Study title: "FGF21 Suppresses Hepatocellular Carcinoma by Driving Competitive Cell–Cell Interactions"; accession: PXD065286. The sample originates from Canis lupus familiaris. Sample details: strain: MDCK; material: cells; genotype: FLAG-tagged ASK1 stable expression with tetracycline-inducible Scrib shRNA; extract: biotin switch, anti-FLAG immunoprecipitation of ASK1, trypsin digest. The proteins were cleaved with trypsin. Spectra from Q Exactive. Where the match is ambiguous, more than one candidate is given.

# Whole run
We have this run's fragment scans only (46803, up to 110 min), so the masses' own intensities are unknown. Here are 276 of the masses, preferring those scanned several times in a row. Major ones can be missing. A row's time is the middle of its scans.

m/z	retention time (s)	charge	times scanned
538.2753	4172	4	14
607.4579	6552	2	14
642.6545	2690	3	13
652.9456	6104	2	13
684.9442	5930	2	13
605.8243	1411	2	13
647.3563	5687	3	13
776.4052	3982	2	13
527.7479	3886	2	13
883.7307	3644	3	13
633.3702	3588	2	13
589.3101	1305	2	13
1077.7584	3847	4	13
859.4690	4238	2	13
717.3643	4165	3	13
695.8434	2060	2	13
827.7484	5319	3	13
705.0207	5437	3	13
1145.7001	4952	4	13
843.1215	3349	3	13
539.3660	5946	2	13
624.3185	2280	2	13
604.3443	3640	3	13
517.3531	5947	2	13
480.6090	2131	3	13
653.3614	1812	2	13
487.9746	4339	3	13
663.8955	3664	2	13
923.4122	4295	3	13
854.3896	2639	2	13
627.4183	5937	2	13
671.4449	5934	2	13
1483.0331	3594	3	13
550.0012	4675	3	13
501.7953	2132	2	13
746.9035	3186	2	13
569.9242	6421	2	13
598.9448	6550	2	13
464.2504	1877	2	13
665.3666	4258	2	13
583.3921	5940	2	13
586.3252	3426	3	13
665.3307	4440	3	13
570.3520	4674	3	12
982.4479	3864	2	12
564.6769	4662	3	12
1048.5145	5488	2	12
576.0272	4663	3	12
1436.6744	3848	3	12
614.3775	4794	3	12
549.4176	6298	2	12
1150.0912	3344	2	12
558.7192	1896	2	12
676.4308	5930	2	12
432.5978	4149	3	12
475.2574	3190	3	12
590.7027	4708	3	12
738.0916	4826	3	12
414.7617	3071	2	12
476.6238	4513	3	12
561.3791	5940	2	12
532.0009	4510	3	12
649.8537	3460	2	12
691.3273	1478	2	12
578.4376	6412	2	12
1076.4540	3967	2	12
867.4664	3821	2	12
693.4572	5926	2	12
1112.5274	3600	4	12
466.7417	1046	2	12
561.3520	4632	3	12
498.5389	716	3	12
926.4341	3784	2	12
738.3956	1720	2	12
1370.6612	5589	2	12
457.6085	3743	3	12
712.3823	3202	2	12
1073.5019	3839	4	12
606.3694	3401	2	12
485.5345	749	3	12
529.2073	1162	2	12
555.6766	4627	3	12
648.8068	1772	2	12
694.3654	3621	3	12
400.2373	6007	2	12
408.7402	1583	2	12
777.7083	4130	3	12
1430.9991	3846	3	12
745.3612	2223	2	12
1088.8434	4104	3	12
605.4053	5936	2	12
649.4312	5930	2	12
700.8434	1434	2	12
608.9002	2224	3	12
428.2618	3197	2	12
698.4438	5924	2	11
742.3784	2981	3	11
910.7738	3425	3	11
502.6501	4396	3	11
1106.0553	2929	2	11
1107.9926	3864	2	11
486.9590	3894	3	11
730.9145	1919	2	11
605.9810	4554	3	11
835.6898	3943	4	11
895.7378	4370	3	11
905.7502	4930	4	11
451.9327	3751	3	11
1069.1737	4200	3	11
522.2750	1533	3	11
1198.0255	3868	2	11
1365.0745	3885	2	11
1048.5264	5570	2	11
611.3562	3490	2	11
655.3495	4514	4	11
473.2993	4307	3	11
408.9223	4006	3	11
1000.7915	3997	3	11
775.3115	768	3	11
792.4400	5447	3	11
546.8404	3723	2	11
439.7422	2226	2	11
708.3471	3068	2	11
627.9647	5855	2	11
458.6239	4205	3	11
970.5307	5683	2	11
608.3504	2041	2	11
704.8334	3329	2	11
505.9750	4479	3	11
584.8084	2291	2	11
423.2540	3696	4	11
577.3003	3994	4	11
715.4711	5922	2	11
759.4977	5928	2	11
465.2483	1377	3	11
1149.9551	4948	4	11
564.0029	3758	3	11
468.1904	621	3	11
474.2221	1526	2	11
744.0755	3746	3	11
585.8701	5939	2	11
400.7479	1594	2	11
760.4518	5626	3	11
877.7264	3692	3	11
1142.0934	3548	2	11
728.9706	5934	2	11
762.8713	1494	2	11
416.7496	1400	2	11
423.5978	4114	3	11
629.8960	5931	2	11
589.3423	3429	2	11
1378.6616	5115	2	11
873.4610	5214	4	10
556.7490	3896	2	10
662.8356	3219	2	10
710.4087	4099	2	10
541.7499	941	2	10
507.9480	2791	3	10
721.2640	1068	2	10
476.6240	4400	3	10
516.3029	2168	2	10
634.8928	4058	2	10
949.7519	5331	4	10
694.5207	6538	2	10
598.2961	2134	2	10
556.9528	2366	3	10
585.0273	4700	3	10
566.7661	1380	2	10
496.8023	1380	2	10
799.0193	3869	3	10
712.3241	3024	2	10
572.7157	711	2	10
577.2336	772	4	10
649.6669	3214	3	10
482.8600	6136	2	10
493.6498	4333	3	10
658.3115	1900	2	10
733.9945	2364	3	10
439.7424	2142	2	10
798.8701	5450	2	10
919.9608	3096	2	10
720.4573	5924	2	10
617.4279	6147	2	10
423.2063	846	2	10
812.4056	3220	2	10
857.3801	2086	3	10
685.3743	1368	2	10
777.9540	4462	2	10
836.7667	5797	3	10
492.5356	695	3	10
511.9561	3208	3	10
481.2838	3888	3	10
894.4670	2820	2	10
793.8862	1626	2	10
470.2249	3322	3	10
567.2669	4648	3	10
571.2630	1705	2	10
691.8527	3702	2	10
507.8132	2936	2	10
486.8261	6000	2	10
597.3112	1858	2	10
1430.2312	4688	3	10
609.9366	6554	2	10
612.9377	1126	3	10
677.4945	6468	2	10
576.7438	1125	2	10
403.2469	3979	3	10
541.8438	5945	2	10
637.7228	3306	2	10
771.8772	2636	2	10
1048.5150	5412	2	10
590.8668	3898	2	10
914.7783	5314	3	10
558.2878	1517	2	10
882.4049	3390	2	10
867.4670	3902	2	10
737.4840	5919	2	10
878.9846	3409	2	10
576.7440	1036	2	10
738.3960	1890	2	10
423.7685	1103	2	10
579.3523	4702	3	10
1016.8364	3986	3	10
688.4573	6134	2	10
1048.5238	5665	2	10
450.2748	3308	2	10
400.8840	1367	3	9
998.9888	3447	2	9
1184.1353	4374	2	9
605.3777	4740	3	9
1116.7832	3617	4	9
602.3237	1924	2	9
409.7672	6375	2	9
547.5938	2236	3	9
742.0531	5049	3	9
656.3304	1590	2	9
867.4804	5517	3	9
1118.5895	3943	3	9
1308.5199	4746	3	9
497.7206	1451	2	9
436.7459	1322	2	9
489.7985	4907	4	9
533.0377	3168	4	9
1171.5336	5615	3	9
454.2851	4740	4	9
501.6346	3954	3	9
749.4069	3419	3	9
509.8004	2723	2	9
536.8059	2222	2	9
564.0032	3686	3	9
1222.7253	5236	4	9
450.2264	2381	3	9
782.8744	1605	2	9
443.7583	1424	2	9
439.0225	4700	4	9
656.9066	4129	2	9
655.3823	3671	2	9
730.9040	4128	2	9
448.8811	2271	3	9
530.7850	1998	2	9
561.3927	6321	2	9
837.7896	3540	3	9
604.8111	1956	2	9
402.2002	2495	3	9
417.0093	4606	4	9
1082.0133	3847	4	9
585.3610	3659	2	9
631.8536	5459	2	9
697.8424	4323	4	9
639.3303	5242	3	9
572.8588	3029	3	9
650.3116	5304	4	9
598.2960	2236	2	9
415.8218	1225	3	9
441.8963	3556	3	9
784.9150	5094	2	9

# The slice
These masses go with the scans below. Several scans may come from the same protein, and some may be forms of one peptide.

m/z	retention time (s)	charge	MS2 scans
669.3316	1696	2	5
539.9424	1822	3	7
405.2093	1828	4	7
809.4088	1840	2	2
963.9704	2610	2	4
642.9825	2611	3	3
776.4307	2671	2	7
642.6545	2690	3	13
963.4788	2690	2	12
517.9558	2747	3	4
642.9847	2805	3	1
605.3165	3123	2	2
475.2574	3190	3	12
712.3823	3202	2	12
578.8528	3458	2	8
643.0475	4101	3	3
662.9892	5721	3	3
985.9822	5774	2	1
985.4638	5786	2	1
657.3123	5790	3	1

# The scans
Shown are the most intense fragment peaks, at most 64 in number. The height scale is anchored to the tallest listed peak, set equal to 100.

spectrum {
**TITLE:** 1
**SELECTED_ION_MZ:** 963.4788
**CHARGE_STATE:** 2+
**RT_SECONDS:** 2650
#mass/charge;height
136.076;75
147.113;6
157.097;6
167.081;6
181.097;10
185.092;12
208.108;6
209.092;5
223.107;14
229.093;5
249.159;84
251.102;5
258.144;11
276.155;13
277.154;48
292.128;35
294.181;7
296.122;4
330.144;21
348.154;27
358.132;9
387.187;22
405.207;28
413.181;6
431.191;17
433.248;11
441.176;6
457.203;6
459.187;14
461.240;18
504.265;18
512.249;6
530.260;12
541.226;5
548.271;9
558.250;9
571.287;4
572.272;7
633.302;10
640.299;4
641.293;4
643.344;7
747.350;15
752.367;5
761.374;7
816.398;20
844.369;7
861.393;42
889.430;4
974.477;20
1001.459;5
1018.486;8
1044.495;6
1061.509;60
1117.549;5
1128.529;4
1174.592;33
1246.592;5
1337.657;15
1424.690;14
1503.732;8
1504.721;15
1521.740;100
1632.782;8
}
Leading candidate: IYQPSYLSINNEVEEK (0.99)
Explained peaks: 249.159 = a2, 136.076 = Y immonium, 1061.509 = y9, 277.154 = b2, 861.393 = y7, 292.128 = YQ internal, 1174.592 = y10, 348.154 = PSY internal, 387.187 = y3-18, 330.144 = PSY-18 internal, 816.398 = y14-18^2, 974.477 = y8, 504.265 = y4, 461.240 = PSYL internal, 1504.721 = b13-17, 1337.657 = y11, 747.350 = y6, 1424.690 = y12, 223.107 = SY-28 internal, 276.155 = y2, 185.092 = PS internal, 258.144 = y2-18, 633.302 = y5, 358.132 = NNE internal, 548.271 = PSYLS internal, 1503.732 = b13-18, 1632.782 = b14-18, 761.374 = y13^2, 572.272 = b5-17, 844.369 = y7-17, 457.203 = NNEV internal, 167.081 = PS-18 internal, 147.113 = y1, 157.097 = PS-28 internal, 251.102 = SY internal, 229.093 = NN internal, 752.367 = b6, 571.287 = b5-18

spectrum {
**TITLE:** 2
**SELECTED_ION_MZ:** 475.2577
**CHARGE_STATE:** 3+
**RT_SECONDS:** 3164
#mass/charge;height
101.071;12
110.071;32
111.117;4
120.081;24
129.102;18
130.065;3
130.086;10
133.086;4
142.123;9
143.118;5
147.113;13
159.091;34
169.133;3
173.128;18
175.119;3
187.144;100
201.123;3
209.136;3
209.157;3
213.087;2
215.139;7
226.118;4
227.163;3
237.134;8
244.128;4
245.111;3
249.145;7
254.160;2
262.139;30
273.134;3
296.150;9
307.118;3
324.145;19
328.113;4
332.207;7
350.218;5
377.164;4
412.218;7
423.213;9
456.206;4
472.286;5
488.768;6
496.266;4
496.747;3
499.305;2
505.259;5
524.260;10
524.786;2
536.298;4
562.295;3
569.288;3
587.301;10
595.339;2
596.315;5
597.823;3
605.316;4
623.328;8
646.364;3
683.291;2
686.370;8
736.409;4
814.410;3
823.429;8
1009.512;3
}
Leading candidate: TISIWHVLPDDK (0.99)
Explained peaks: 187.144 = a2, 159.091 = W immonium, 110.071 = H immonium, 262.139 = y2, 324.145 = WH internal, 173.128 = IS-28 internal, 129.102 = y1-18, 147.113 = y1, 130.086 = y1-17, 587.301 = y5, 524.260 = SIWH internal, 296.150 = WH-28 internal, 423.213 = WHV internal, 686.370 = y6, 823.429 = y7, 237.134 = HV internal, 412.218 = y7^2, 215.139 = b2, 350.218 = HVL internal, 505.259 = y8^2, 596.315 = y10-18^2, 328.113 = PDD internal, 605.316 = y10^2, 536.298 = IWHV internal, 456.206 = y4-18, 377.164 = y3, 244.128 = y2-18, 201.123 = IS internal, 245.111 = y2-17, 496.747 = y8-17^2, 1009.512 = y8, 569.288 = y5-18, 213.087 = PD internal

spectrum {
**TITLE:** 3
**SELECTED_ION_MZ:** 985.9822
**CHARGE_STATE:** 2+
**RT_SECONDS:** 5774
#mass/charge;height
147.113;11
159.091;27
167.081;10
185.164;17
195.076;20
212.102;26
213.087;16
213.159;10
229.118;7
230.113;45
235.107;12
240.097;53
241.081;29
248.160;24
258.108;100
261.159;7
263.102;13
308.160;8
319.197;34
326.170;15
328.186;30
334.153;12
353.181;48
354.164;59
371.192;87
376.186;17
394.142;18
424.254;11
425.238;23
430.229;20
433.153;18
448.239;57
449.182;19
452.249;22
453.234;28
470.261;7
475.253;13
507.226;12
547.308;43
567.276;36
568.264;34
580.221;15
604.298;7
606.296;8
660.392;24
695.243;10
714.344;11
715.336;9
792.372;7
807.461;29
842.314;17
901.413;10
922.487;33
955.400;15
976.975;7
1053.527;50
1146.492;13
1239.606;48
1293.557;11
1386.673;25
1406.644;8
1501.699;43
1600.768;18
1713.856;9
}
Leading candidate: QELVDFWMDFLVEATK (0.99)
Explained peaks: 258.108 = b2, 371.192 = b3, 354.164 = b3-17, 448.239 = y4, 240.097 = b2-18, 1053.527 = y9, 353.181 = b3-18, 1239.606 = y10, 230.113 = a2, 547.308 = y5, 1501.699 = y12, 567.276 = b5-18, 568.264 = b5-17, 319.197 = y3, 922.487 = y8, 328.186 = LVD internal, 807.461 = y7, 241.081 = b2-17, 453.234 = b4-17, 159.091 = W immonium, 1386.673 = y11, 248.160 = y2, 660.392 = y6, 452.249 = b4-18, 430.229 = y4-18, 449.182 = DFW internal, 1600.768 = y13, 394.142 = MDF internal, 433.153 = WMD internal, 376.186 = DFL internal, 185.164 = LV-28 internal, 580.221 = DFWM internal, 263.102 = DF internal, 475.253 = LVDF internal, 1146.492 = b9-18, 334.153 = FW internal, 235.107 = DF-28 internal, 507.226 = MDFL internal, 714.344 = b6-18, 147.113 = y1, 1293.557 = b10-18, 213.159 = LV internal, 901.413 = b7-17, 1713.856 = y14, 715.336 = b6-17, 1406.644 = b11-18, 470.261 = b4, 229.118 = VE internal, 976.975 = p-18^2, 792.372 = y13-17^2, 261.159 = FL internal

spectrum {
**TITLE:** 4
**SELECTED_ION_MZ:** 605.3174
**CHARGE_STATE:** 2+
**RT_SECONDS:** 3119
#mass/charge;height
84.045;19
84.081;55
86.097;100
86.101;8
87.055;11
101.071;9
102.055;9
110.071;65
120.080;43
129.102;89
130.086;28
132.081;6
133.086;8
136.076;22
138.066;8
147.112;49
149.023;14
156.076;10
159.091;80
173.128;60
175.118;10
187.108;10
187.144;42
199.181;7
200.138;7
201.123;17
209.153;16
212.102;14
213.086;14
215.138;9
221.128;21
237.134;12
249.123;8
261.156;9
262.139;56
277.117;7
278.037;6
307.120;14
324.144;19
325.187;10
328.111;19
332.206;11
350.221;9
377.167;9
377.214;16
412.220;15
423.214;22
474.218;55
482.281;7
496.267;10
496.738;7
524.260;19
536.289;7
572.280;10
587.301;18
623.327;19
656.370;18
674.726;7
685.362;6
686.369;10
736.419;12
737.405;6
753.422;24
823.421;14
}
Compared with scan 2, this peptide measures about 214.13 Da lighter. The peaks in common include scan 2's y1, y2, y3, y5, y6, y7 and y7^2.
Leading candidate: SIWHVLPDDK (0.99)
Explained peaks: 86.097 = L/I immonium, 129.102 = y1-18, 159.091 = W immonium, 110.071 = H immonium, 173.128 = a2, 262.139 = y2, 474.218 = y4, 84.081 = K-17 immonium, 147.112 = y1, 130.086 = y1-17, 423.214 = WHV internal, 524.260 = b4, 623.327 = b5, 324.144 = WH internal, 328.111 = PDD internal, 587.301 = y5, 201.123 = b2, 412.220 = y7^2, 823.421 = y7, 213.086 = PD internal, 237.134 = HV internal, 736.419 = b6, 496.267 = a4, 686.369 = y6, 350.221 = HVL internal, 377.167 = y3, 496.738 = y8-17^2

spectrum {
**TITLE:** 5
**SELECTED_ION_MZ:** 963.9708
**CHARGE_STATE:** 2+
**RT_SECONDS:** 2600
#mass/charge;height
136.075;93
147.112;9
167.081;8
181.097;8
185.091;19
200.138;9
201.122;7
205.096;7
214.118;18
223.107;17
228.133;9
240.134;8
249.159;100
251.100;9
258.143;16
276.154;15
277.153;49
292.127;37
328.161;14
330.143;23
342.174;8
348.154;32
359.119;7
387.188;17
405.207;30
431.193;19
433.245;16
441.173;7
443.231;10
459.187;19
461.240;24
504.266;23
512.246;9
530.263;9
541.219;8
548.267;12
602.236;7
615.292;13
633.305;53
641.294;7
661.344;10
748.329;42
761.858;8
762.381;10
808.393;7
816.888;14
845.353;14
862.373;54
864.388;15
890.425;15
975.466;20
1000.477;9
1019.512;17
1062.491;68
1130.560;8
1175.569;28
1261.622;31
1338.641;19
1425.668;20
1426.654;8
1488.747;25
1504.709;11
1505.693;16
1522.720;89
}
Compared with scan 1, this peptide measures about 0.98 Da heavier. Recurring here: that scan's b2, y1, y2, y4 and y5. Moved by the same mass: scan 1's y6 to 748.329, y7 to 862.373, y8 to 975.466, y9 to 1062.491, y10 to 1175.569.
Leading candidate: IYQPSYLSINN[Deamidated]EVEEK (0.98)
Explained peaks: 249.159 = a2, 136.075 = Y immonium, 1522.720 = b13, 1062.491 = y9, 862.373 = y7, 633.305 = y5, 277.153 = b2, 748.329 = y6, 292.127 = YQ internal, 348.154 = PSY internal, 405.207 = b3, 1175.569 = y10, 461.240 = PSYL internal, 330.143 = PSY-18 internal, 504.266 = y4, 975.466 = y8, 1425.668 = y12, 1338.641 = y11, 185.091 = PS internal, 387.188 = y3-18, 223.107 = SY-28 internal, 258.143 = y2-18, 1505.693 = b13-17, 276.154 = y2, 845.353 = y7-17, 816.888 = y14-18^2, 615.292 = y5-18, 548.267 = PSYLS internal, 1504.709 = b13-18, 228.133 = IN internal, 200.138 = IN-28 internal, 251.100 = SY internal, 147.112 = y1, 761.858 = y13^2, 167.081 = PS-18 internal, 359.119 = NN[Deamidated]E internal, 201.122 = LS internal

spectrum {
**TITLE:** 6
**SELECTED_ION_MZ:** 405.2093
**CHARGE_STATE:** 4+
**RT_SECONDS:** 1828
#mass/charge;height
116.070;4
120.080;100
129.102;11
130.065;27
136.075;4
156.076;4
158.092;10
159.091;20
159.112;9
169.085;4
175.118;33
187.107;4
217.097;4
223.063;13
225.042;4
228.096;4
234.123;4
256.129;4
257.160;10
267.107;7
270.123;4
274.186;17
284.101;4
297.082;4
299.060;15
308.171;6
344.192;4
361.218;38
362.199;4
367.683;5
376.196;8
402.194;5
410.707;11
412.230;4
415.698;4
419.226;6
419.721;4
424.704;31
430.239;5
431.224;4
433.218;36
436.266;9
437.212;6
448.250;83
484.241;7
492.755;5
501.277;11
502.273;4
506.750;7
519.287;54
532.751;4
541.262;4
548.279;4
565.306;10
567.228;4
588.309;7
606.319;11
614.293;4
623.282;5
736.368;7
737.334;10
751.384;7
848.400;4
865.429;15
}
Leading candidate: KGIHEWNFSASSVR (0.99)
Explained peaks: 120.080 = F immonium, 448.250 = y4, 519.287 = y5, 361.218 = y3, 433.218 = b7^2, 175.118 = y1, 424.704 = b7-17^2, 159.091 = W immonium, 274.186 = y2, 865.429 = b7, 501.277 = y5-18, 606.319 = y6, 158.092 = y1-17, 565.306 = b5, 257.160 = y2-17, 436.266 = b4, 159.112 = SV-28 internal, 376.196 = b6^2, 751.384 = b6, 506.750 = b8^2, 267.107 = HE internal, 588.309 = y6-18, 437.212 = GIHE internal, 308.171 = GIH internal, 430.239 = y4-18, 367.683 = b6-17^2, 848.400 = b7-17, 431.224 = y4-17, 541.262 = b9-18^2, 187.107 = SV internal, 548.279 = b5-17, 567.228 = HEWN internal, 344.192 = y3-17

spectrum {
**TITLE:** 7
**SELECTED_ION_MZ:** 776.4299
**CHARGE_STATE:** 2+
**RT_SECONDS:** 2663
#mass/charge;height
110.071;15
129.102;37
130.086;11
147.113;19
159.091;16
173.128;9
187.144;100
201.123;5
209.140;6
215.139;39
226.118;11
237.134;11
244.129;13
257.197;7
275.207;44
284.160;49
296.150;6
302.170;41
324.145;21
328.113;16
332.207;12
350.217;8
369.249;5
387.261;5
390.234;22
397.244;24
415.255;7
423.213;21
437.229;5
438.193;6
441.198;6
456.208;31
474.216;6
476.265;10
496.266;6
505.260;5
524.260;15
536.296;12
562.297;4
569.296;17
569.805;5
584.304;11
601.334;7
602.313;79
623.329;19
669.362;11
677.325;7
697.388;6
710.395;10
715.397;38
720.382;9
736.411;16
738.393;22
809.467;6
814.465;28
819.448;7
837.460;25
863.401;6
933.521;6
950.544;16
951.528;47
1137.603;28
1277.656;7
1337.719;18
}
Relative to scan 2, this peptide measures about 128.09 Da heavier. Shared peaks include scan 2's b2 and y1. Shifted by that mass: scan 2's y2 to 390.234 (y3 here), y3 to 505.260 (y4 here), y5 to 715.397 (y6 here), y6 to 814.465 (y7 here), y7 to 951.528 (y8 here).
Leading candidate: TISIWHVLPDDKK (0.99)
Explained peaks: 187.144 = a2, 602.313 = y5, 284.160 = b3-18, 951.528 = y8, 275.207 = y2, 302.170 = b3, 215.139 = b2, 715.397 = y6, 129.102 = y1-18, 456.208 = PDDK internal, 814.465 = y7, 1137.603 = y9, 837.460 = b7, 397.244 = b4-18, 738.393 = b6, 390.234 = y3, 324.145 = WH internal, 423.213 = WHV internal, 147.113 = y1, 1337.719 = y11, 328.113 = PDD internal, 159.091 = W immonium, 950.544 = b8, 110.071 = H immonium, 524.260 = SIWH internal, 244.129 = DK internal, 536.296 = IWHV internal, 130.086 = y1-17, 584.304 = y5-18, 237.134 = HV internal, 669.362 = y11^2, 476.265 = y8^2, 710.395 = a6, 173.128 = IS-28 internal, 720.382 = b6-18, 350.217 = HVL internal, 257.197 = y2-18, 1277.656 = b11, 601.334 = b5, 819.448 = b7-18, 415.255 = b4, 933.521 = y8-18, 697.388 = y6-18, 809.467 = a7, 296.150 = WH-28 internal, 209.140 = HV-28 internal, 441.198 = LPDD internal, 505.260 = y4, 437.229 = IWH internal, 201.123 = IS internal, 387.261 = a4

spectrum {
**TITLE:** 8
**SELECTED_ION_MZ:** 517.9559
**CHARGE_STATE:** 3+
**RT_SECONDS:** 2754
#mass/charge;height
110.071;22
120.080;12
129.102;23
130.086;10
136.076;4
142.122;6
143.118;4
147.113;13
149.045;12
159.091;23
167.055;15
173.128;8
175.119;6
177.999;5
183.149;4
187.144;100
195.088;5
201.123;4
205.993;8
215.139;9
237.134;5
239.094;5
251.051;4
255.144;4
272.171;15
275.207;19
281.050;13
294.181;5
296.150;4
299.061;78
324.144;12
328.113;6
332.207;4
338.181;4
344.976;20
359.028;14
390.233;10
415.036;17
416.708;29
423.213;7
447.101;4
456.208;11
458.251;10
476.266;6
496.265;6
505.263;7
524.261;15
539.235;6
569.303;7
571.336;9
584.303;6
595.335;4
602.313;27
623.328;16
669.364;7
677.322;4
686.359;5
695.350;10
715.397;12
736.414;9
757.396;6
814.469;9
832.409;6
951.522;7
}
Same neutral mass as scan 7, at another charge, but 2 min later. Recurring here: scan 7's y3, y4, y5, y6, y7, y8, y8^2 and y11^2.
Leading candidate: TISIWHVLPDDKK (0.99)
Explained peaks: 187.144 = a2, 602.313 = y5, 129.102 = y1-18, 159.091 = W immonium, 110.071 = H immonium, 275.207 = y2, 524.261 = SIWH internal, 147.113 = y1, 715.397 = y6, 456.208 = PDDK internal, 130.086 = y1-17, 390.233 = y3, 215.139 = b2, 814.469 = y7, 951.522 = y8, 569.303 = y9^2, 505.263 = y4, 423.213 = WHV internal, 669.364 = y11^2, 328.113 = PDD internal, 476.266 = y8^2, 584.303 = y5-18

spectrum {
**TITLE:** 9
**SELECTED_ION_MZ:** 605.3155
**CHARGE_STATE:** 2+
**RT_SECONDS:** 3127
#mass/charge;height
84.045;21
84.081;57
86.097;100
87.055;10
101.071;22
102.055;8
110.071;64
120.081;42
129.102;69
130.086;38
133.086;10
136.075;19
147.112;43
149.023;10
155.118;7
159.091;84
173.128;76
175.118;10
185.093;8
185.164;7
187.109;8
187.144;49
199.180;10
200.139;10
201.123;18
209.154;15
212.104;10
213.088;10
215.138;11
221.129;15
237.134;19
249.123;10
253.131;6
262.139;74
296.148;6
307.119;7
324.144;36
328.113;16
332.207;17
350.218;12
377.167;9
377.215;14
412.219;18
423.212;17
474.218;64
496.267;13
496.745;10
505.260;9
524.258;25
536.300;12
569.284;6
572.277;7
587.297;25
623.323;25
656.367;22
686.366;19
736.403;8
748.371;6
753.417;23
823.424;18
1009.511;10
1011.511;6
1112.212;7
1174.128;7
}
The same precursor as scan 4 and at about the same time. Shared peaks include scan 4's y1, y2, y3, y4, y5, y6, y7 and y7^2.
Leading candidate: SIWHVLPDDK (0.99)
Explained peaks: 86.097 = L/I immonium, 159.091 = W immonium, 173.128 = a2, 262.139 = y2, 129.102 = y1-18, 110.071 = H immonium, 474.218 = y4, 84.081 = K-17 immonium, 147.112 = y1, 130.086 = y1-17, 324.144 = WH internal, 623.323 = b5, 524.258 = b4, 587.297 = y5, 237.134 = HV internal, 686.366 = y6, 201.123 = b2, 823.424 = y7, 412.219 = y7^2, 423.212 = WHV internal, 328.113 = PDD internal, 496.267 = a4, 350.218 = HVL internal, 536.300 = IWHV internal, 213.088 = PD internal, 1009.511 = y8, 496.745 = y8-17^2, 505.260 = y8^2, 377.167 = y3, 736.403 = b6, 185.093 = PD-28 internal, 569.284 = y5-18, 296.148 = WH-28 internal

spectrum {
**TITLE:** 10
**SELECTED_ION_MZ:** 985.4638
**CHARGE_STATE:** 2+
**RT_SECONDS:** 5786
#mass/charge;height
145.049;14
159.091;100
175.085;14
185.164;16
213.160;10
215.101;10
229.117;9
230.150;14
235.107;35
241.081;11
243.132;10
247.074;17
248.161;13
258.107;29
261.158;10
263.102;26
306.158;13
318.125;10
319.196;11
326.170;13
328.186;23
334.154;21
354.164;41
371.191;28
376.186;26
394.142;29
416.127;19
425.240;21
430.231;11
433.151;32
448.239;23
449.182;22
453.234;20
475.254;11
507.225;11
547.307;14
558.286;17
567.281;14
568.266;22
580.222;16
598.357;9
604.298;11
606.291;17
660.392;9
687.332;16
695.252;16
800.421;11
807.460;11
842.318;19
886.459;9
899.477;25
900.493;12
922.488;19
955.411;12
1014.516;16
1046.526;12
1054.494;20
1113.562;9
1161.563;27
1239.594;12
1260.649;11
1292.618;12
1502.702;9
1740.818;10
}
Against scan 3, the neutral mass is about 1.04 Da lighter. Recurring here: scan 3's y2, y3, y4, y5, y6, y7 and y8.
Leading candidate: [Gln->pyro-Glu]-QELVDFWM[Oxidation]DFLVEATK (0.99)
Explained peaks: 159.091 = W immonium, 354.164 = b3, 376.186 = DFL internal, 448.239 = y4, 328.186 = LVD internal, 449.182 = DFW internal, 568.266 = b5, 425.240 = a4, 453.234 = b4, 922.488 = y8, 230.150 = y2-18, 547.307 = y5, 248.161 = y2, 326.170 = a3, 475.254 = LVDF internal, 319.196 = y3, 430.231 = y4-18, 241.081 = b2, 807.460 = y7, 660.392 = y6

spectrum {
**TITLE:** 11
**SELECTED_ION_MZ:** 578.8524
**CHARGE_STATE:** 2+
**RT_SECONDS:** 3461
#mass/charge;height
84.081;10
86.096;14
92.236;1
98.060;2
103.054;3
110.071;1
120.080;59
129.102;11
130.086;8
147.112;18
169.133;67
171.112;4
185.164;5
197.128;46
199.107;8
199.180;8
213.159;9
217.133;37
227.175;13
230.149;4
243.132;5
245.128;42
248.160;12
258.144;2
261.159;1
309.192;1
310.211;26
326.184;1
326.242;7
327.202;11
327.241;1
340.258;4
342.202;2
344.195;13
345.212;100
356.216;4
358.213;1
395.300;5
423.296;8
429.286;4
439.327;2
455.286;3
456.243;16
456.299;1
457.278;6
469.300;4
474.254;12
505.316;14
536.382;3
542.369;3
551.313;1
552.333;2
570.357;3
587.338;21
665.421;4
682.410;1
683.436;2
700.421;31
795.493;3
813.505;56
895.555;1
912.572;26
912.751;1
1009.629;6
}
Leading candidate: FPVLILEPTK (0.99)
Explained peaks: 345.212 = y3, 169.133 = PV-28 internal, 120.080 = F immonium, 813.505 = y7, 197.128 = PV internal, 245.128 = b2, 217.133 = a2, 700.421 = y6, 310.211 = PVL internal, 912.572 = y8, 587.338 = y5, 147.112 = y1, 456.243 = y4-18, 86.096 = L/I immonium, 505.316 = y9^2, 344.195 = b3, 227.175 = LI internal, 474.254 = y4, 248.160 = y2, 327.202 = y3-18, 129.102 = y1-18, 84.081 = K-17 immonium, 213.159 = VL internal, 423.296 = PVLI internal, 199.180 = LI-28 internal, 199.107 = PT internal, 130.086 = y1-17, 326.242 = VLI internal, 1009.629 = y9, 457.278 = b4, 243.132 = LE internal, 185.164 = VL-28 internal, 429.286 = a4, 665.421 = PVLILE internal, 356.216 = ILE internal, 469.300 = LILE internal, 171.112 = PT-28 internal, 340.258 = LIL internal, 230.149 = y2-18, 536.382 = PVLIL internal, 570.357 = b5, 542.369 = a5, 795.493 = y7-18, 342.202 = y6-17^2, 439.327 = VLIL internal, 326.184 = b3-18, 682.410 = y6-18

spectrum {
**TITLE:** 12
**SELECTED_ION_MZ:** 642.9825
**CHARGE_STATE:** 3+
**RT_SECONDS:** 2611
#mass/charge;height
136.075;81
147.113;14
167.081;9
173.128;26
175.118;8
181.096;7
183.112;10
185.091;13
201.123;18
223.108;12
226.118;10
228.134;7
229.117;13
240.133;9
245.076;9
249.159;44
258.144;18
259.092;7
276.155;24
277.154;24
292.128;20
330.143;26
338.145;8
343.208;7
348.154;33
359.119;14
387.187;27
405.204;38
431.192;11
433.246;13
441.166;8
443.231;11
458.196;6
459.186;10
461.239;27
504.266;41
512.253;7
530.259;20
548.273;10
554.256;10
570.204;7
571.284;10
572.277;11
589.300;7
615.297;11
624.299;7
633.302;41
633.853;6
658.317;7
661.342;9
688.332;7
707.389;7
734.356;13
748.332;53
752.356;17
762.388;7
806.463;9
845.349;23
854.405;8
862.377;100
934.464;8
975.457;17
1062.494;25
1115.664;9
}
The same neutral mass as scan 5, at another charge and at about the same time. Shared peaks include that scan's y1, y2, y4, y5, y6, y7, y8 and y9.
Leading candidate: IYQPSYLSINN[Deamidated]EVEEK (0.98)
Explained peaks: 862.377 = y7, 136.075 = Y immonium, 748.332 = y6, 249.159 = a2, 633.302 = y5, 504.266 = y4, 348.154 = PSY internal, 387.187 = y3-18, 461.239 = PSYL internal, 330.143 = PSY-18 internal, 173.128 = LS-28 internal, 1062.494 = y9, 276.155 = y2, 277.154 = b2, 845.349 = y7-17, 292.128 = YQ internal, 258.144 = y2-18, 201.123 = LS internal, 975.457 = y8, 752.356 = b6, 359.119 = NN[Deamidated]E internal, 147.113 = y1, 229.117 = EV internal, 185.091 = PS internal, 734.356 = b6-18, 615.297 = y5-18, 572.277 = b5-17, 571.284 = b5-18, 226.118 = QP internal, 548.273 = PSYLS internal, 183.112 = LS-18 internal, 167.081 = PS-18 internal, 245.076 = N[Deamidated]E internal, 934.464 = b8-18, 589.300 = b5, 228.134 = IN internal, 259.092 = EE internal

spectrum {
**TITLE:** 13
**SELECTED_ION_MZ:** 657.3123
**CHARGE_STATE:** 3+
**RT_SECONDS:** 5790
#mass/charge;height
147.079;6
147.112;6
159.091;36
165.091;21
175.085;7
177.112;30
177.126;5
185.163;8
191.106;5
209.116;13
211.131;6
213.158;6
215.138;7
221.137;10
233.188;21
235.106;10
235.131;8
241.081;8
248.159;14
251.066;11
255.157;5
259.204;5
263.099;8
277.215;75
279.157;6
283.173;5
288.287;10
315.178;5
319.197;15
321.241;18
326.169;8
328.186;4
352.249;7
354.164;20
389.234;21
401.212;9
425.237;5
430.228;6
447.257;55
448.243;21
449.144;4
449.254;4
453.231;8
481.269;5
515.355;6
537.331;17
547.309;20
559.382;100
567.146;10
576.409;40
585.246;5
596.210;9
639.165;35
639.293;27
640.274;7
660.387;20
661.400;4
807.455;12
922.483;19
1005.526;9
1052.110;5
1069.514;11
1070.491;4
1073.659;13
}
Same neutral mass as scan 10, in a different charge state and at about the same time. The peaks in common include that scan's b4, y2, y3, y4, y5, y6, y7 and y8.
Leading candidate: [Gln->pyro-Glu]-QELVDFWM[Oxidation]DFLVEATK (0.99)
Explained peaks: 159.091 = W immonium, 448.243 = y4, 547.309 = y5, 354.164 = b3, 660.387 = y6, 922.483 = y8, 319.197 = y3, 248.159 = y2, 807.455 = y7, 1069.514 = y9, 1005.526 = y9-64, 596.210 = DFWM[Oxidation] internal, 241.081 = b2, 326.169 = a3, 453.231 = b4, 430.228 = y4-18, 147.112 = y1, 425.237 = a4, 449.144 = WM[Oxidation]D internal, 328.186 = LVD internal

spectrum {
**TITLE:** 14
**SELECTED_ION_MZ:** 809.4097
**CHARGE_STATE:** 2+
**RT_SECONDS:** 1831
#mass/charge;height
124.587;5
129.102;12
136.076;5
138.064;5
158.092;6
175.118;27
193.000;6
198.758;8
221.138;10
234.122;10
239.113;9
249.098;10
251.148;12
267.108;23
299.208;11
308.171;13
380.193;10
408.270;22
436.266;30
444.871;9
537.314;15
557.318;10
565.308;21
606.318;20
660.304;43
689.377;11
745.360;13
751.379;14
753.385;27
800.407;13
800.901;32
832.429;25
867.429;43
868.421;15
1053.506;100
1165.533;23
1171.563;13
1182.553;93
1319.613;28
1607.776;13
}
Same neutral mass as scan 6, in a different charge state and at about the same time. Recurring here: that scan's b4, b5, b6, y1 and y6.
Leading candidate: KGIHEWNFSASSVR (0.99)
Explained peaks: 1053.506 = y9, 1182.553 = y10, 660.304 = y11^2, 867.429 = y8, 800.901 = p-17^2, 436.266 = b4, 1319.613 = y11, 753.385 = y7, 175.118 = y1, 1165.533 = y10-17, 267.108 = HE internal, 408.270 = a4, 565.308 = b5, 606.318 = y6, 537.314 = a5, 751.379 = b6, 800.407 = p-18^2, 745.360 = y13^2, 308.171 = GIH internal, 251.148 = IH internal, 299.208 = b3, 380.193 = IHE internal, 249.098 = HE-18 internal, 239.113 = HE-28 internal, 158.092 = y1-17

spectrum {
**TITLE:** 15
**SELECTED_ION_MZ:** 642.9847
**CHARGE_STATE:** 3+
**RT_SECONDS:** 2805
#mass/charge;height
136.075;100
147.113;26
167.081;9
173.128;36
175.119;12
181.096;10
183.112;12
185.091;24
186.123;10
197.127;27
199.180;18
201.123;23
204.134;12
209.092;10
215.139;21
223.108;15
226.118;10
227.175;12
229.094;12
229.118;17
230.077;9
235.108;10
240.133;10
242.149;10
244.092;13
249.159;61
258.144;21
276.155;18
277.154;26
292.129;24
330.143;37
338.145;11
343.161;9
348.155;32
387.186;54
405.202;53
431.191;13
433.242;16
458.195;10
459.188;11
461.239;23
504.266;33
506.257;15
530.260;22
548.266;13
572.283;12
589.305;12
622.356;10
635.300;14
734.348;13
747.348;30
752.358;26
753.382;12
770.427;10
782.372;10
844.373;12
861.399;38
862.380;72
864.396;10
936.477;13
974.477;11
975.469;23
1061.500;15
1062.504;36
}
The same neutral mass as scan 5, at another charge, but 3 min later. A modification may sit on another residue here, which would move the fragments between the two sites. The peaks in common include that scan's b2, y1, y2, y4, y7, y8 and y9.
Leading candidate: IYQPSYLSIN[Deamidated]NEVEEK (0.80); IYQPSYLSINNEVEEK picked at isotope +1 (0.10)
A deamidated peptide is hard to tell from a heavier isotope of the unmodified one.
Explained peaks (top candidate): 136.075 = Y immonium, 862.380 = y7, 249.159 = a2, 387.186 = y3-18, 405.202 = y3, 330.143 = PSY-18 internal, 1062.504 = y9, 173.128 = LS-28 internal, 504.266 = y4, 348.155 = PSY internal, 747.348 = y6, 147.113 = y1, 752.358 = b6, 277.154 = b2, 292.129 = YQ internal, 185.091 = PS internal, 201.123 = LS internal, 461.239 = PSYL internal, 975.469 = y8, 258.144 = y2-18, 276.155 = y2, 229.118 = IN[Deamidated] internal, 244.092 = NE internal, 734.348 = b6-18, 572.283 = b5-17, 183.112 = LS-18 internal, 589.305 = b5, 844.373 = y7-18, 226.118 = QP internal, 167.081 = PS-18 internal, 343.161 = IN[Deamidated]N internal, 230.077 = N[Deamidated]N internal

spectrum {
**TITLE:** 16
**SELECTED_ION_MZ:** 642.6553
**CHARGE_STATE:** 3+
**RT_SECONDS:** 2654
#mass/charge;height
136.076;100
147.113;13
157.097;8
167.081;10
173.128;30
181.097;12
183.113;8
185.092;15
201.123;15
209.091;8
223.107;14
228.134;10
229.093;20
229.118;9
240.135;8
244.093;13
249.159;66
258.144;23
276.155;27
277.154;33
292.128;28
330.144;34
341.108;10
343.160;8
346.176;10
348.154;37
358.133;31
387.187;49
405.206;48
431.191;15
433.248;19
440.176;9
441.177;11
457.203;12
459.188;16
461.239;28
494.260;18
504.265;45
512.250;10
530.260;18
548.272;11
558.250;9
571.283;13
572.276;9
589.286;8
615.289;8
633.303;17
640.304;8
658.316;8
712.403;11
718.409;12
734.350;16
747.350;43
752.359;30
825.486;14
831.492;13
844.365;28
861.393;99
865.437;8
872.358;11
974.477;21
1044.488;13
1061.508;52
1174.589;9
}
The same neutral mass as scan 1, at another charge and at about the same time. The peaks in common include scan 1's y2, y4, y5, y6, y7, y8, y9 and y10.
Leading candidate: IYQPSYLSINNEVEEK (0.99)
Explained peaks: 136.076 = Y immonium, 861.393 = y7, 249.159 = a2, 1061.508 = y9, 387.187 = y3-18, 504.265 = y4, 747.350 = y6, 348.154 = PSY internal, 330.144 = PSY-18 internal, 277.154 = b2, 358.133 = NNE internal, 752.359 = b6, 173.128 = LS-28 internal, 461.239 = PSYL internal, 292.128 = YQ internal, 844.365 = y7-17, 276.155 = y2, 258.144 = y2-18, 974.477 = y8, 229.093 = NN internal, 633.303 = y5, 734.350 = b6-18, 185.092 = PS internal, 201.123 = LS internal, 244.093 = NE internal, 147.113 = y1, 571.283 = b5-18, 1044.488 = y9-17, 457.203 = NNEV internal, 548.272 = PSYLS internal, 167.081 = PS-18 internal, 228.134 = IN internal, 1174.589 = y10, 229.118 = EV internal, 343.160 = NEV internal, 157.097 = PS-28 internal, 865.437 = b7, 183.113 = LS-18 internal

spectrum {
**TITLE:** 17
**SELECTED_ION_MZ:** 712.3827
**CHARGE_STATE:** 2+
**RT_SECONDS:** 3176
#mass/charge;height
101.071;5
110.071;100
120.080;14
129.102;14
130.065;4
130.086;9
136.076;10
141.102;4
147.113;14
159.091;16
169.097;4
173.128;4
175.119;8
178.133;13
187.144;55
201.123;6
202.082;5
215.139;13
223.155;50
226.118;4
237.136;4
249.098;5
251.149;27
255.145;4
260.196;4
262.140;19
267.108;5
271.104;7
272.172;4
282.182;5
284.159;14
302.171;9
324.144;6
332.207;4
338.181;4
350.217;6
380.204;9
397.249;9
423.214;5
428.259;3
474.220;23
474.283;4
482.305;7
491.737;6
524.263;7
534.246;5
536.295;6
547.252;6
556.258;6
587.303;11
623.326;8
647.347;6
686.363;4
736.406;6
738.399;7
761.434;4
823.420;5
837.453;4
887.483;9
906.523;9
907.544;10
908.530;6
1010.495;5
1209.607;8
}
Same neutral mass as scan 2, in a different charge state and at about the same time. Recurring here: that scan's b2, y1, y2, y5, y6 and y7.
Leading candidate: TISIWHVLPDDK (0.99)
Explained peaks: 110.071 = H immonium, 187.144 = a2, 474.220 = y4, 262.140 = y2, 159.091 = W immonium, 147.113 = y1, 129.102 = y1-18, 284.159 = b3-18, 215.139 = b2, 587.303 = y5, 397.249 = b4-18, 130.086 = y1-17, 302.171 = b3, 1209.607 = y10, 738.399 = b6, 524.263 = SIWH internal, 350.217 = HVL internal, 201.123 = IS internal, 324.144 = WH internal, 536.295 = IWHV internal, 823.420 = y7, 423.214 = WHV internal, 173.128 = IS-28 internal, 837.453 = b7, 237.136 = HV internal, 686.363 = y6

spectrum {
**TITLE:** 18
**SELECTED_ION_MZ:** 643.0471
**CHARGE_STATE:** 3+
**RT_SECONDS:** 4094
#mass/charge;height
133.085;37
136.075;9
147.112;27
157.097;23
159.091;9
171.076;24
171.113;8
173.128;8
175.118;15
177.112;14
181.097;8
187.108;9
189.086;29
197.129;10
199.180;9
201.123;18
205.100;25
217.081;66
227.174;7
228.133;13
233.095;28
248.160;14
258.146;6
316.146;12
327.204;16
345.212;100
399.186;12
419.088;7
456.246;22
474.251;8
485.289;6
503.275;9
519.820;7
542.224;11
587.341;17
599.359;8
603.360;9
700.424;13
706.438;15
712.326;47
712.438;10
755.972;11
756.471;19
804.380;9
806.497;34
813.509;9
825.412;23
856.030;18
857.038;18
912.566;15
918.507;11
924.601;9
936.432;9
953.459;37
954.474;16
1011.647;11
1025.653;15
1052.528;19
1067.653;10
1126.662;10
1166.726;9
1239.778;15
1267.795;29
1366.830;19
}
Relative to scan 11, the neutral mass is about 770.43 Da heavier. Recurring here: scan 11's y1, y2, y3, y4, y5, y6, y7 and y8.
Leading candidate: TDVTVVRFPVLILEPTK (0.99)
Explained peaks: 345.212 = y3, 217.081 = b2, 806.497 = y14^2, 189.086 = a2, 147.112 = y1, 456.246 = y4-18, 756.471 = y13^2 isotope, 201.123 = VT internal, 856.030 = y15^2, 587.341 = y5, 327.204 = y3-18, 912.566 = y8, 706.438 = y12^2, 248.160 = y2, 700.424 = y6, 399.186 = b4-18, 316.146 = b3, 755.972 = y13^2, 918.507 = b8, 197.129 = PV internal, 813.509 = y7, 199.180 = LI-28 internal, 474.251 = y4, 173.128 = VT-28 internal, 227.174 = LI internal

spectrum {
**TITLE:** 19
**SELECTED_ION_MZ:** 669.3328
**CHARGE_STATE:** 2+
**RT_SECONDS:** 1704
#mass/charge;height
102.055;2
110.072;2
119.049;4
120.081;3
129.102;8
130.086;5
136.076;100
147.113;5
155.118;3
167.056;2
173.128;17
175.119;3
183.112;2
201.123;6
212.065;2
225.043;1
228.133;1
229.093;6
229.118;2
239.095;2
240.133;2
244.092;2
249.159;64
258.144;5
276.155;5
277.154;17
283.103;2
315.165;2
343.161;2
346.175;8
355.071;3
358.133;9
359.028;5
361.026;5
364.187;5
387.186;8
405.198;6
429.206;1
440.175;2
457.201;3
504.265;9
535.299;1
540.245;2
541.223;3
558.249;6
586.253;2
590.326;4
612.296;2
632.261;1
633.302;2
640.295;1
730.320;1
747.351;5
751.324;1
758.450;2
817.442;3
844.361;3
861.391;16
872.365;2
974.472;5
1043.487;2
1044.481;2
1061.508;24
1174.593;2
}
Compared with scan 1, this peptide measures about 588.29 Da lighter. Recurring here: scan 1's y2, y4, y5, y6, y7, y8, y9 and y10.
Leading candidate: YLSINNEVEEK (0.99)
Explained peaks: 136.076 = Y immonium, 249.159 = a2, 1061.508 = y9, 173.128 = LS-28 internal, 277.154 = b2, 861.391 = y7, 358.133 = NNE internal, 504.265 = y4, 129.102 = y1-18, 346.175 = b3-18, 387.186 = y3-18, 201.123 = LS internal, 405.198 = y3, 229.093 = NN internal, 130.086 = y1-17, 974.472 = y8, 147.113 = y1, 364.187 = b3, 747.351 = y6, 258.144 = y2-18, 276.155 = y2, 457.201 = NNEV internal, 844.361 = y7-17, 343.161 = NEV internal, 315.165 = SIN internal, 633.302 = y5, 244.092 = NE internal, 229.118 = EV internal, 1174.593 = y10, 183.112 = LS-18 internal, 102.055 = E immonium, 429.206 = SINN internal, 228.133 = IN internal, 730.320 = y6-17

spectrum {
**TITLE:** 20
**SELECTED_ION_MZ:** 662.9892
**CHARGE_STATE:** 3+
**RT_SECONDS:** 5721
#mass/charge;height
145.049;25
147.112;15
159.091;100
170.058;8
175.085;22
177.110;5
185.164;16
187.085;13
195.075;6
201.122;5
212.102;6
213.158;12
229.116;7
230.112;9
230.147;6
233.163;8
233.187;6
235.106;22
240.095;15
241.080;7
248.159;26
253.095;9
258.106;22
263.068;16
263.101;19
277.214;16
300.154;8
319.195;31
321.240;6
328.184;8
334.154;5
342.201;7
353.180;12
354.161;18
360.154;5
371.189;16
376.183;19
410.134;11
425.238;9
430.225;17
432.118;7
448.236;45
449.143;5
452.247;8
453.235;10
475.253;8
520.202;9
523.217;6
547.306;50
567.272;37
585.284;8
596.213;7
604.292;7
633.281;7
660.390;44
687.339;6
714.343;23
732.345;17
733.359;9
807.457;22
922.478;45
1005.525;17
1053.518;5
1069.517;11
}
Compared with scan 3, the neutral mass is about 16.00 Da heavier. Recurring here: scan 3's y1, y2, y3, y4, y5, y6, y7 and y8. Moved by the same mass: scan 3's y9 to 1069.517.
Leading candidate: QELVDFWM[Oxidation]DFLVEATK (0.98)
Explained peaks: 159.091 = W immonium, 547.306 = y5, 448.236 = y4, 922.478 = y8, 660.390 = y6, 567.272 = b5-18, 319.195 = y3, 248.159 = y2, 714.343 = b6-18, 235.106 = DF-28 internal, 258.106 = b2, 807.457 = y7, 263.101 = DF internal, 376.183 = DFL internal, 354.161 = b3-17, 430.225 = y4-18, 732.345 = b6, 371.189 = b3, 185.164 = LV-28 internal, 263.068 = M[Oxidation]D internal, 147.112 = y1, 240.095 = b2-18, 213.158 = LV internal, 353.180 = b3-18, 1069.517 = y9, 410.134 = M[Oxidation]DF internal, 453.235 = b4-17, 230.112 = a2, 452.247 = b4-18, 585.284 = b5, 475.253 = LVDF internal, 328.184 = LVD internal, 300.154 = VEA internal, 229.116 = VE internal, 342.201 = ELV internal, 596.213 = DFWM[Oxidation] internal, 241.080 = b2-17, 230.147 = y2-18, 523.217 = M[Oxidation]DFL internal, 334.154 = FW internal, 449.143 = WM[Oxidation]D internal, 201.122 = VE-28 internal

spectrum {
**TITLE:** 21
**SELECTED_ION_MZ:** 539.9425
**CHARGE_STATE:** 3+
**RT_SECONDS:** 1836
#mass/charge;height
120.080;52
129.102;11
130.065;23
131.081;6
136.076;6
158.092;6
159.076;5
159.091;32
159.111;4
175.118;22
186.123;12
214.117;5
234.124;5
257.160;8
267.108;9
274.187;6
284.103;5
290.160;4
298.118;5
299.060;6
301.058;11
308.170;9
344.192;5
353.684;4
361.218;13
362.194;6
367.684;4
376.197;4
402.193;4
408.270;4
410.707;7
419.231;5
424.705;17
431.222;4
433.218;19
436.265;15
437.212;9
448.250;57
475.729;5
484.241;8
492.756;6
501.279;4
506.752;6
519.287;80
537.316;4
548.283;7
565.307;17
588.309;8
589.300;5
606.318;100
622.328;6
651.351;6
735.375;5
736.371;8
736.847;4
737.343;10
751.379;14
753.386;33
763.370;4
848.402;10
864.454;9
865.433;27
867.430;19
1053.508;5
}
Same neutral mass as scan 14, at another charge and at about the same time. Shared peaks include scan 14's b4, b5, b6, y1, y6, y7, y8 and y9.
Leading candidate: KGIHEWNFSASSVR (0.99)
Explained peaks: 606.318 = y6, 519.287 = y5, 448.250 = y4, 120.080 = F immonium, 753.386 = y7, 159.091 = W immonium, 865.433 = b7, 175.118 = y1, 867.430 = y8, 433.218 = b7^2, 565.307 = b5, 424.705 = b7-17^2, 436.265 = b4, 751.379 = b6, 361.218 = y3, 186.123 = b2, 848.402 = b7-17, 267.108 = HE internal, 437.212 = GIHE internal, 308.170 = GIH internal, 257.160 = y2-17, 588.309 = y6-18, 548.283 = b5-17, 506.752 = b8^2, 131.081 = SA-28 internal, 158.092 = y1-17, 274.187 = y2, 159.076 = SA internal, 344.192 = y3-17, 735.375 = y7-18, 1053.508 = y9, 431.222 = y4-17, 408.270 = a4, 376.197 = b6^2, 501.279 = y5-18, 736.847 = y13-17^2, 367.684 = b6-17^2, 537.316 = a5

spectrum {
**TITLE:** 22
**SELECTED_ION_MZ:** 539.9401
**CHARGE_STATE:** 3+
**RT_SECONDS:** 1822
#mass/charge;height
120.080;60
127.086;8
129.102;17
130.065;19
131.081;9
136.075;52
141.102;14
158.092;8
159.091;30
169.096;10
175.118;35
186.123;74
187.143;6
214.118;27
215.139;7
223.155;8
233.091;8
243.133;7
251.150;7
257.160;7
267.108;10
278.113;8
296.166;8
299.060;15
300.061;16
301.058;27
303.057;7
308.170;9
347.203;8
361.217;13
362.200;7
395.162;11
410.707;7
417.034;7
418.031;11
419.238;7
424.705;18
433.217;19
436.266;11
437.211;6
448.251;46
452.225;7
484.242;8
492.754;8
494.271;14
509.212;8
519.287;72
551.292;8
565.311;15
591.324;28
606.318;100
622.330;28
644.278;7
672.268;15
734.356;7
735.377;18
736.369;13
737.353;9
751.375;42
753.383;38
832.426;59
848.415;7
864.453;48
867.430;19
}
The same neutral mass as scan 14, in a different charge state and at about the same time. Recurring here: that scan's b4, b5, b6, y1, y6, y7 and y8.
Leading candidate: KGIHEWNFSASSVR (0.99)
Explained peaks: 606.318 = y6, 186.123 = b2, 519.287 = y5, 120.080 = F immonium, 448.251 = y4, 751.375 = b6, 753.383 = y7, 175.118 = y1, 159.091 = W immonium, 867.430 = y8, 433.217 = b7^2, 735.377 = y7-18, 424.705 = b7-17^2, 565.311 = b5, 141.102 = b3-18^2, 736.369 = y7-17, 361.217 = y3, 436.266 = b4, 267.108 = HE internal, 169.096 = b2-17, 308.170 = GIH internal, 223.155 = IH-28 internal, 158.092 = y1-17, 257.160 = y2-17, 419.238 = b4-17, 251.150 = IH internal, 734.356 = b6-17, 437.211 = GIHE internal

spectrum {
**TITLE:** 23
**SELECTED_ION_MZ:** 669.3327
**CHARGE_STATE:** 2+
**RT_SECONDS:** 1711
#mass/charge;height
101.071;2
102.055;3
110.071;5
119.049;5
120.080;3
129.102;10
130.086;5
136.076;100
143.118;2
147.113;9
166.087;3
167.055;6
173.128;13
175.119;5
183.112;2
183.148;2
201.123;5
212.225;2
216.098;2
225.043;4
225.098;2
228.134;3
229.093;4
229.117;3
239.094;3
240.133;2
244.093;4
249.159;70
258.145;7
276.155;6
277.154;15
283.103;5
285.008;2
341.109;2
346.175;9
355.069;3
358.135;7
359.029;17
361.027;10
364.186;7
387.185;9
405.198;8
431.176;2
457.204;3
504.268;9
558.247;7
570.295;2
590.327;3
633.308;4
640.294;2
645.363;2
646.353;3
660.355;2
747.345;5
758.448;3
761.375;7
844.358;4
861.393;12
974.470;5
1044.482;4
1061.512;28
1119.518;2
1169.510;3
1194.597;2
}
Same precursor as scan 19 and at about the same time. Recurring here: that scan's y2, y3, y4, y5, y6, y7, y8 and y9.
Leading candidate: YLSINNEVEEK (0.99)
Explained peaks: 136.076 = Y immonium, 249.159 = a2, 1061.512 = y9, 277.154 = b2, 173.128 = LS-28 internal, 861.393 = y7, 129.102 = y1-18, 504.268 = y4, 346.175 = b3-18, 147.113 = y1, 387.185 = y3-18, 405.198 = y3, 358.135 = NNE internal, 364.186 = b3, 258.145 = y2-18, 276.155 = y2, 201.123 = LS internal, 130.086 = y1-17, 747.345 = y6, 974.470 = y8, 229.093 = NN internal, 244.093 = NE internal, 633.308 = y5, 228.134 = IN internal, 102.055 = E immonium, 457.204 = NNEV internal, 229.117 = EV internal, 216.098 = NE-28 internal, 183.112 = LS-18 internal

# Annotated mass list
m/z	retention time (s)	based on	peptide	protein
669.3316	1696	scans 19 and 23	YLSINNEVEEK	MAP3K5
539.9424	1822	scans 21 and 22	KGIHEWNFSASSVR	MAP3K5
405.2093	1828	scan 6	KGIHEWNFSASSVR	MAP3K5
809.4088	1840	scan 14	KGIHEWNFSASSVR	MAP3K5
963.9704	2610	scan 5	IYQPSYLSINN[Deamidated]EVEEK	MAP3K5
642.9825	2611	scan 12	IYQPSYLSINN[Deamidated]EVEEK	MAP3K5
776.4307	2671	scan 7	TISIWHVLPDDKK	MAP3K5
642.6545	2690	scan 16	IYQPSYLSINNEVEEK	MAP3K5
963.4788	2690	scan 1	IYQPSYLSINNEVEEK	MAP3K5
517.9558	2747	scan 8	TISIWHVLPDDKK	MAP3K5
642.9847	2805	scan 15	IYQPSYLSIN[Deamidated]NEVEEK (uncertain)	MAP3K5
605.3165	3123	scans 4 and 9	SIWHVLPDDK	MAP3K5
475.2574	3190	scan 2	TISIWHVLPDDK	MAP3K5
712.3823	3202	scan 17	TISIWHVLPDDK	MAP3K5
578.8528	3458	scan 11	FPVLILEPTK	MAP3K5
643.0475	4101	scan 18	TDVTVVRFPVLILEPTK	MAP3K5
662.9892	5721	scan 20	QELVDFWM[Oxidation]DFLVEATK	MAP3K5
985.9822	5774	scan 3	QELVDFWMDFLVEATK	MAP3K5
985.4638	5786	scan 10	[Gln->pyro-Glu]-QELVDFWM[Oxidation]DFLVEATK	MAP3K5
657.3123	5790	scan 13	[Gln->pyro-Glu]-QELVDFWM[Oxidation]DFLVEATK	MAP3K5

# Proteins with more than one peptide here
- Scans 1, 2, 3, 4, 5, 6, 7, 8, 9, 10, 11, 12, 13, 14, 15, 16, 17, 18, 19, 20, 21, 22 and 23: 9 peptides of mitogen-activated protein kinase kinase kinase (MAP3K5, A0A8C0RVK6). These scans cover residues 528-602 of its 1366 residues.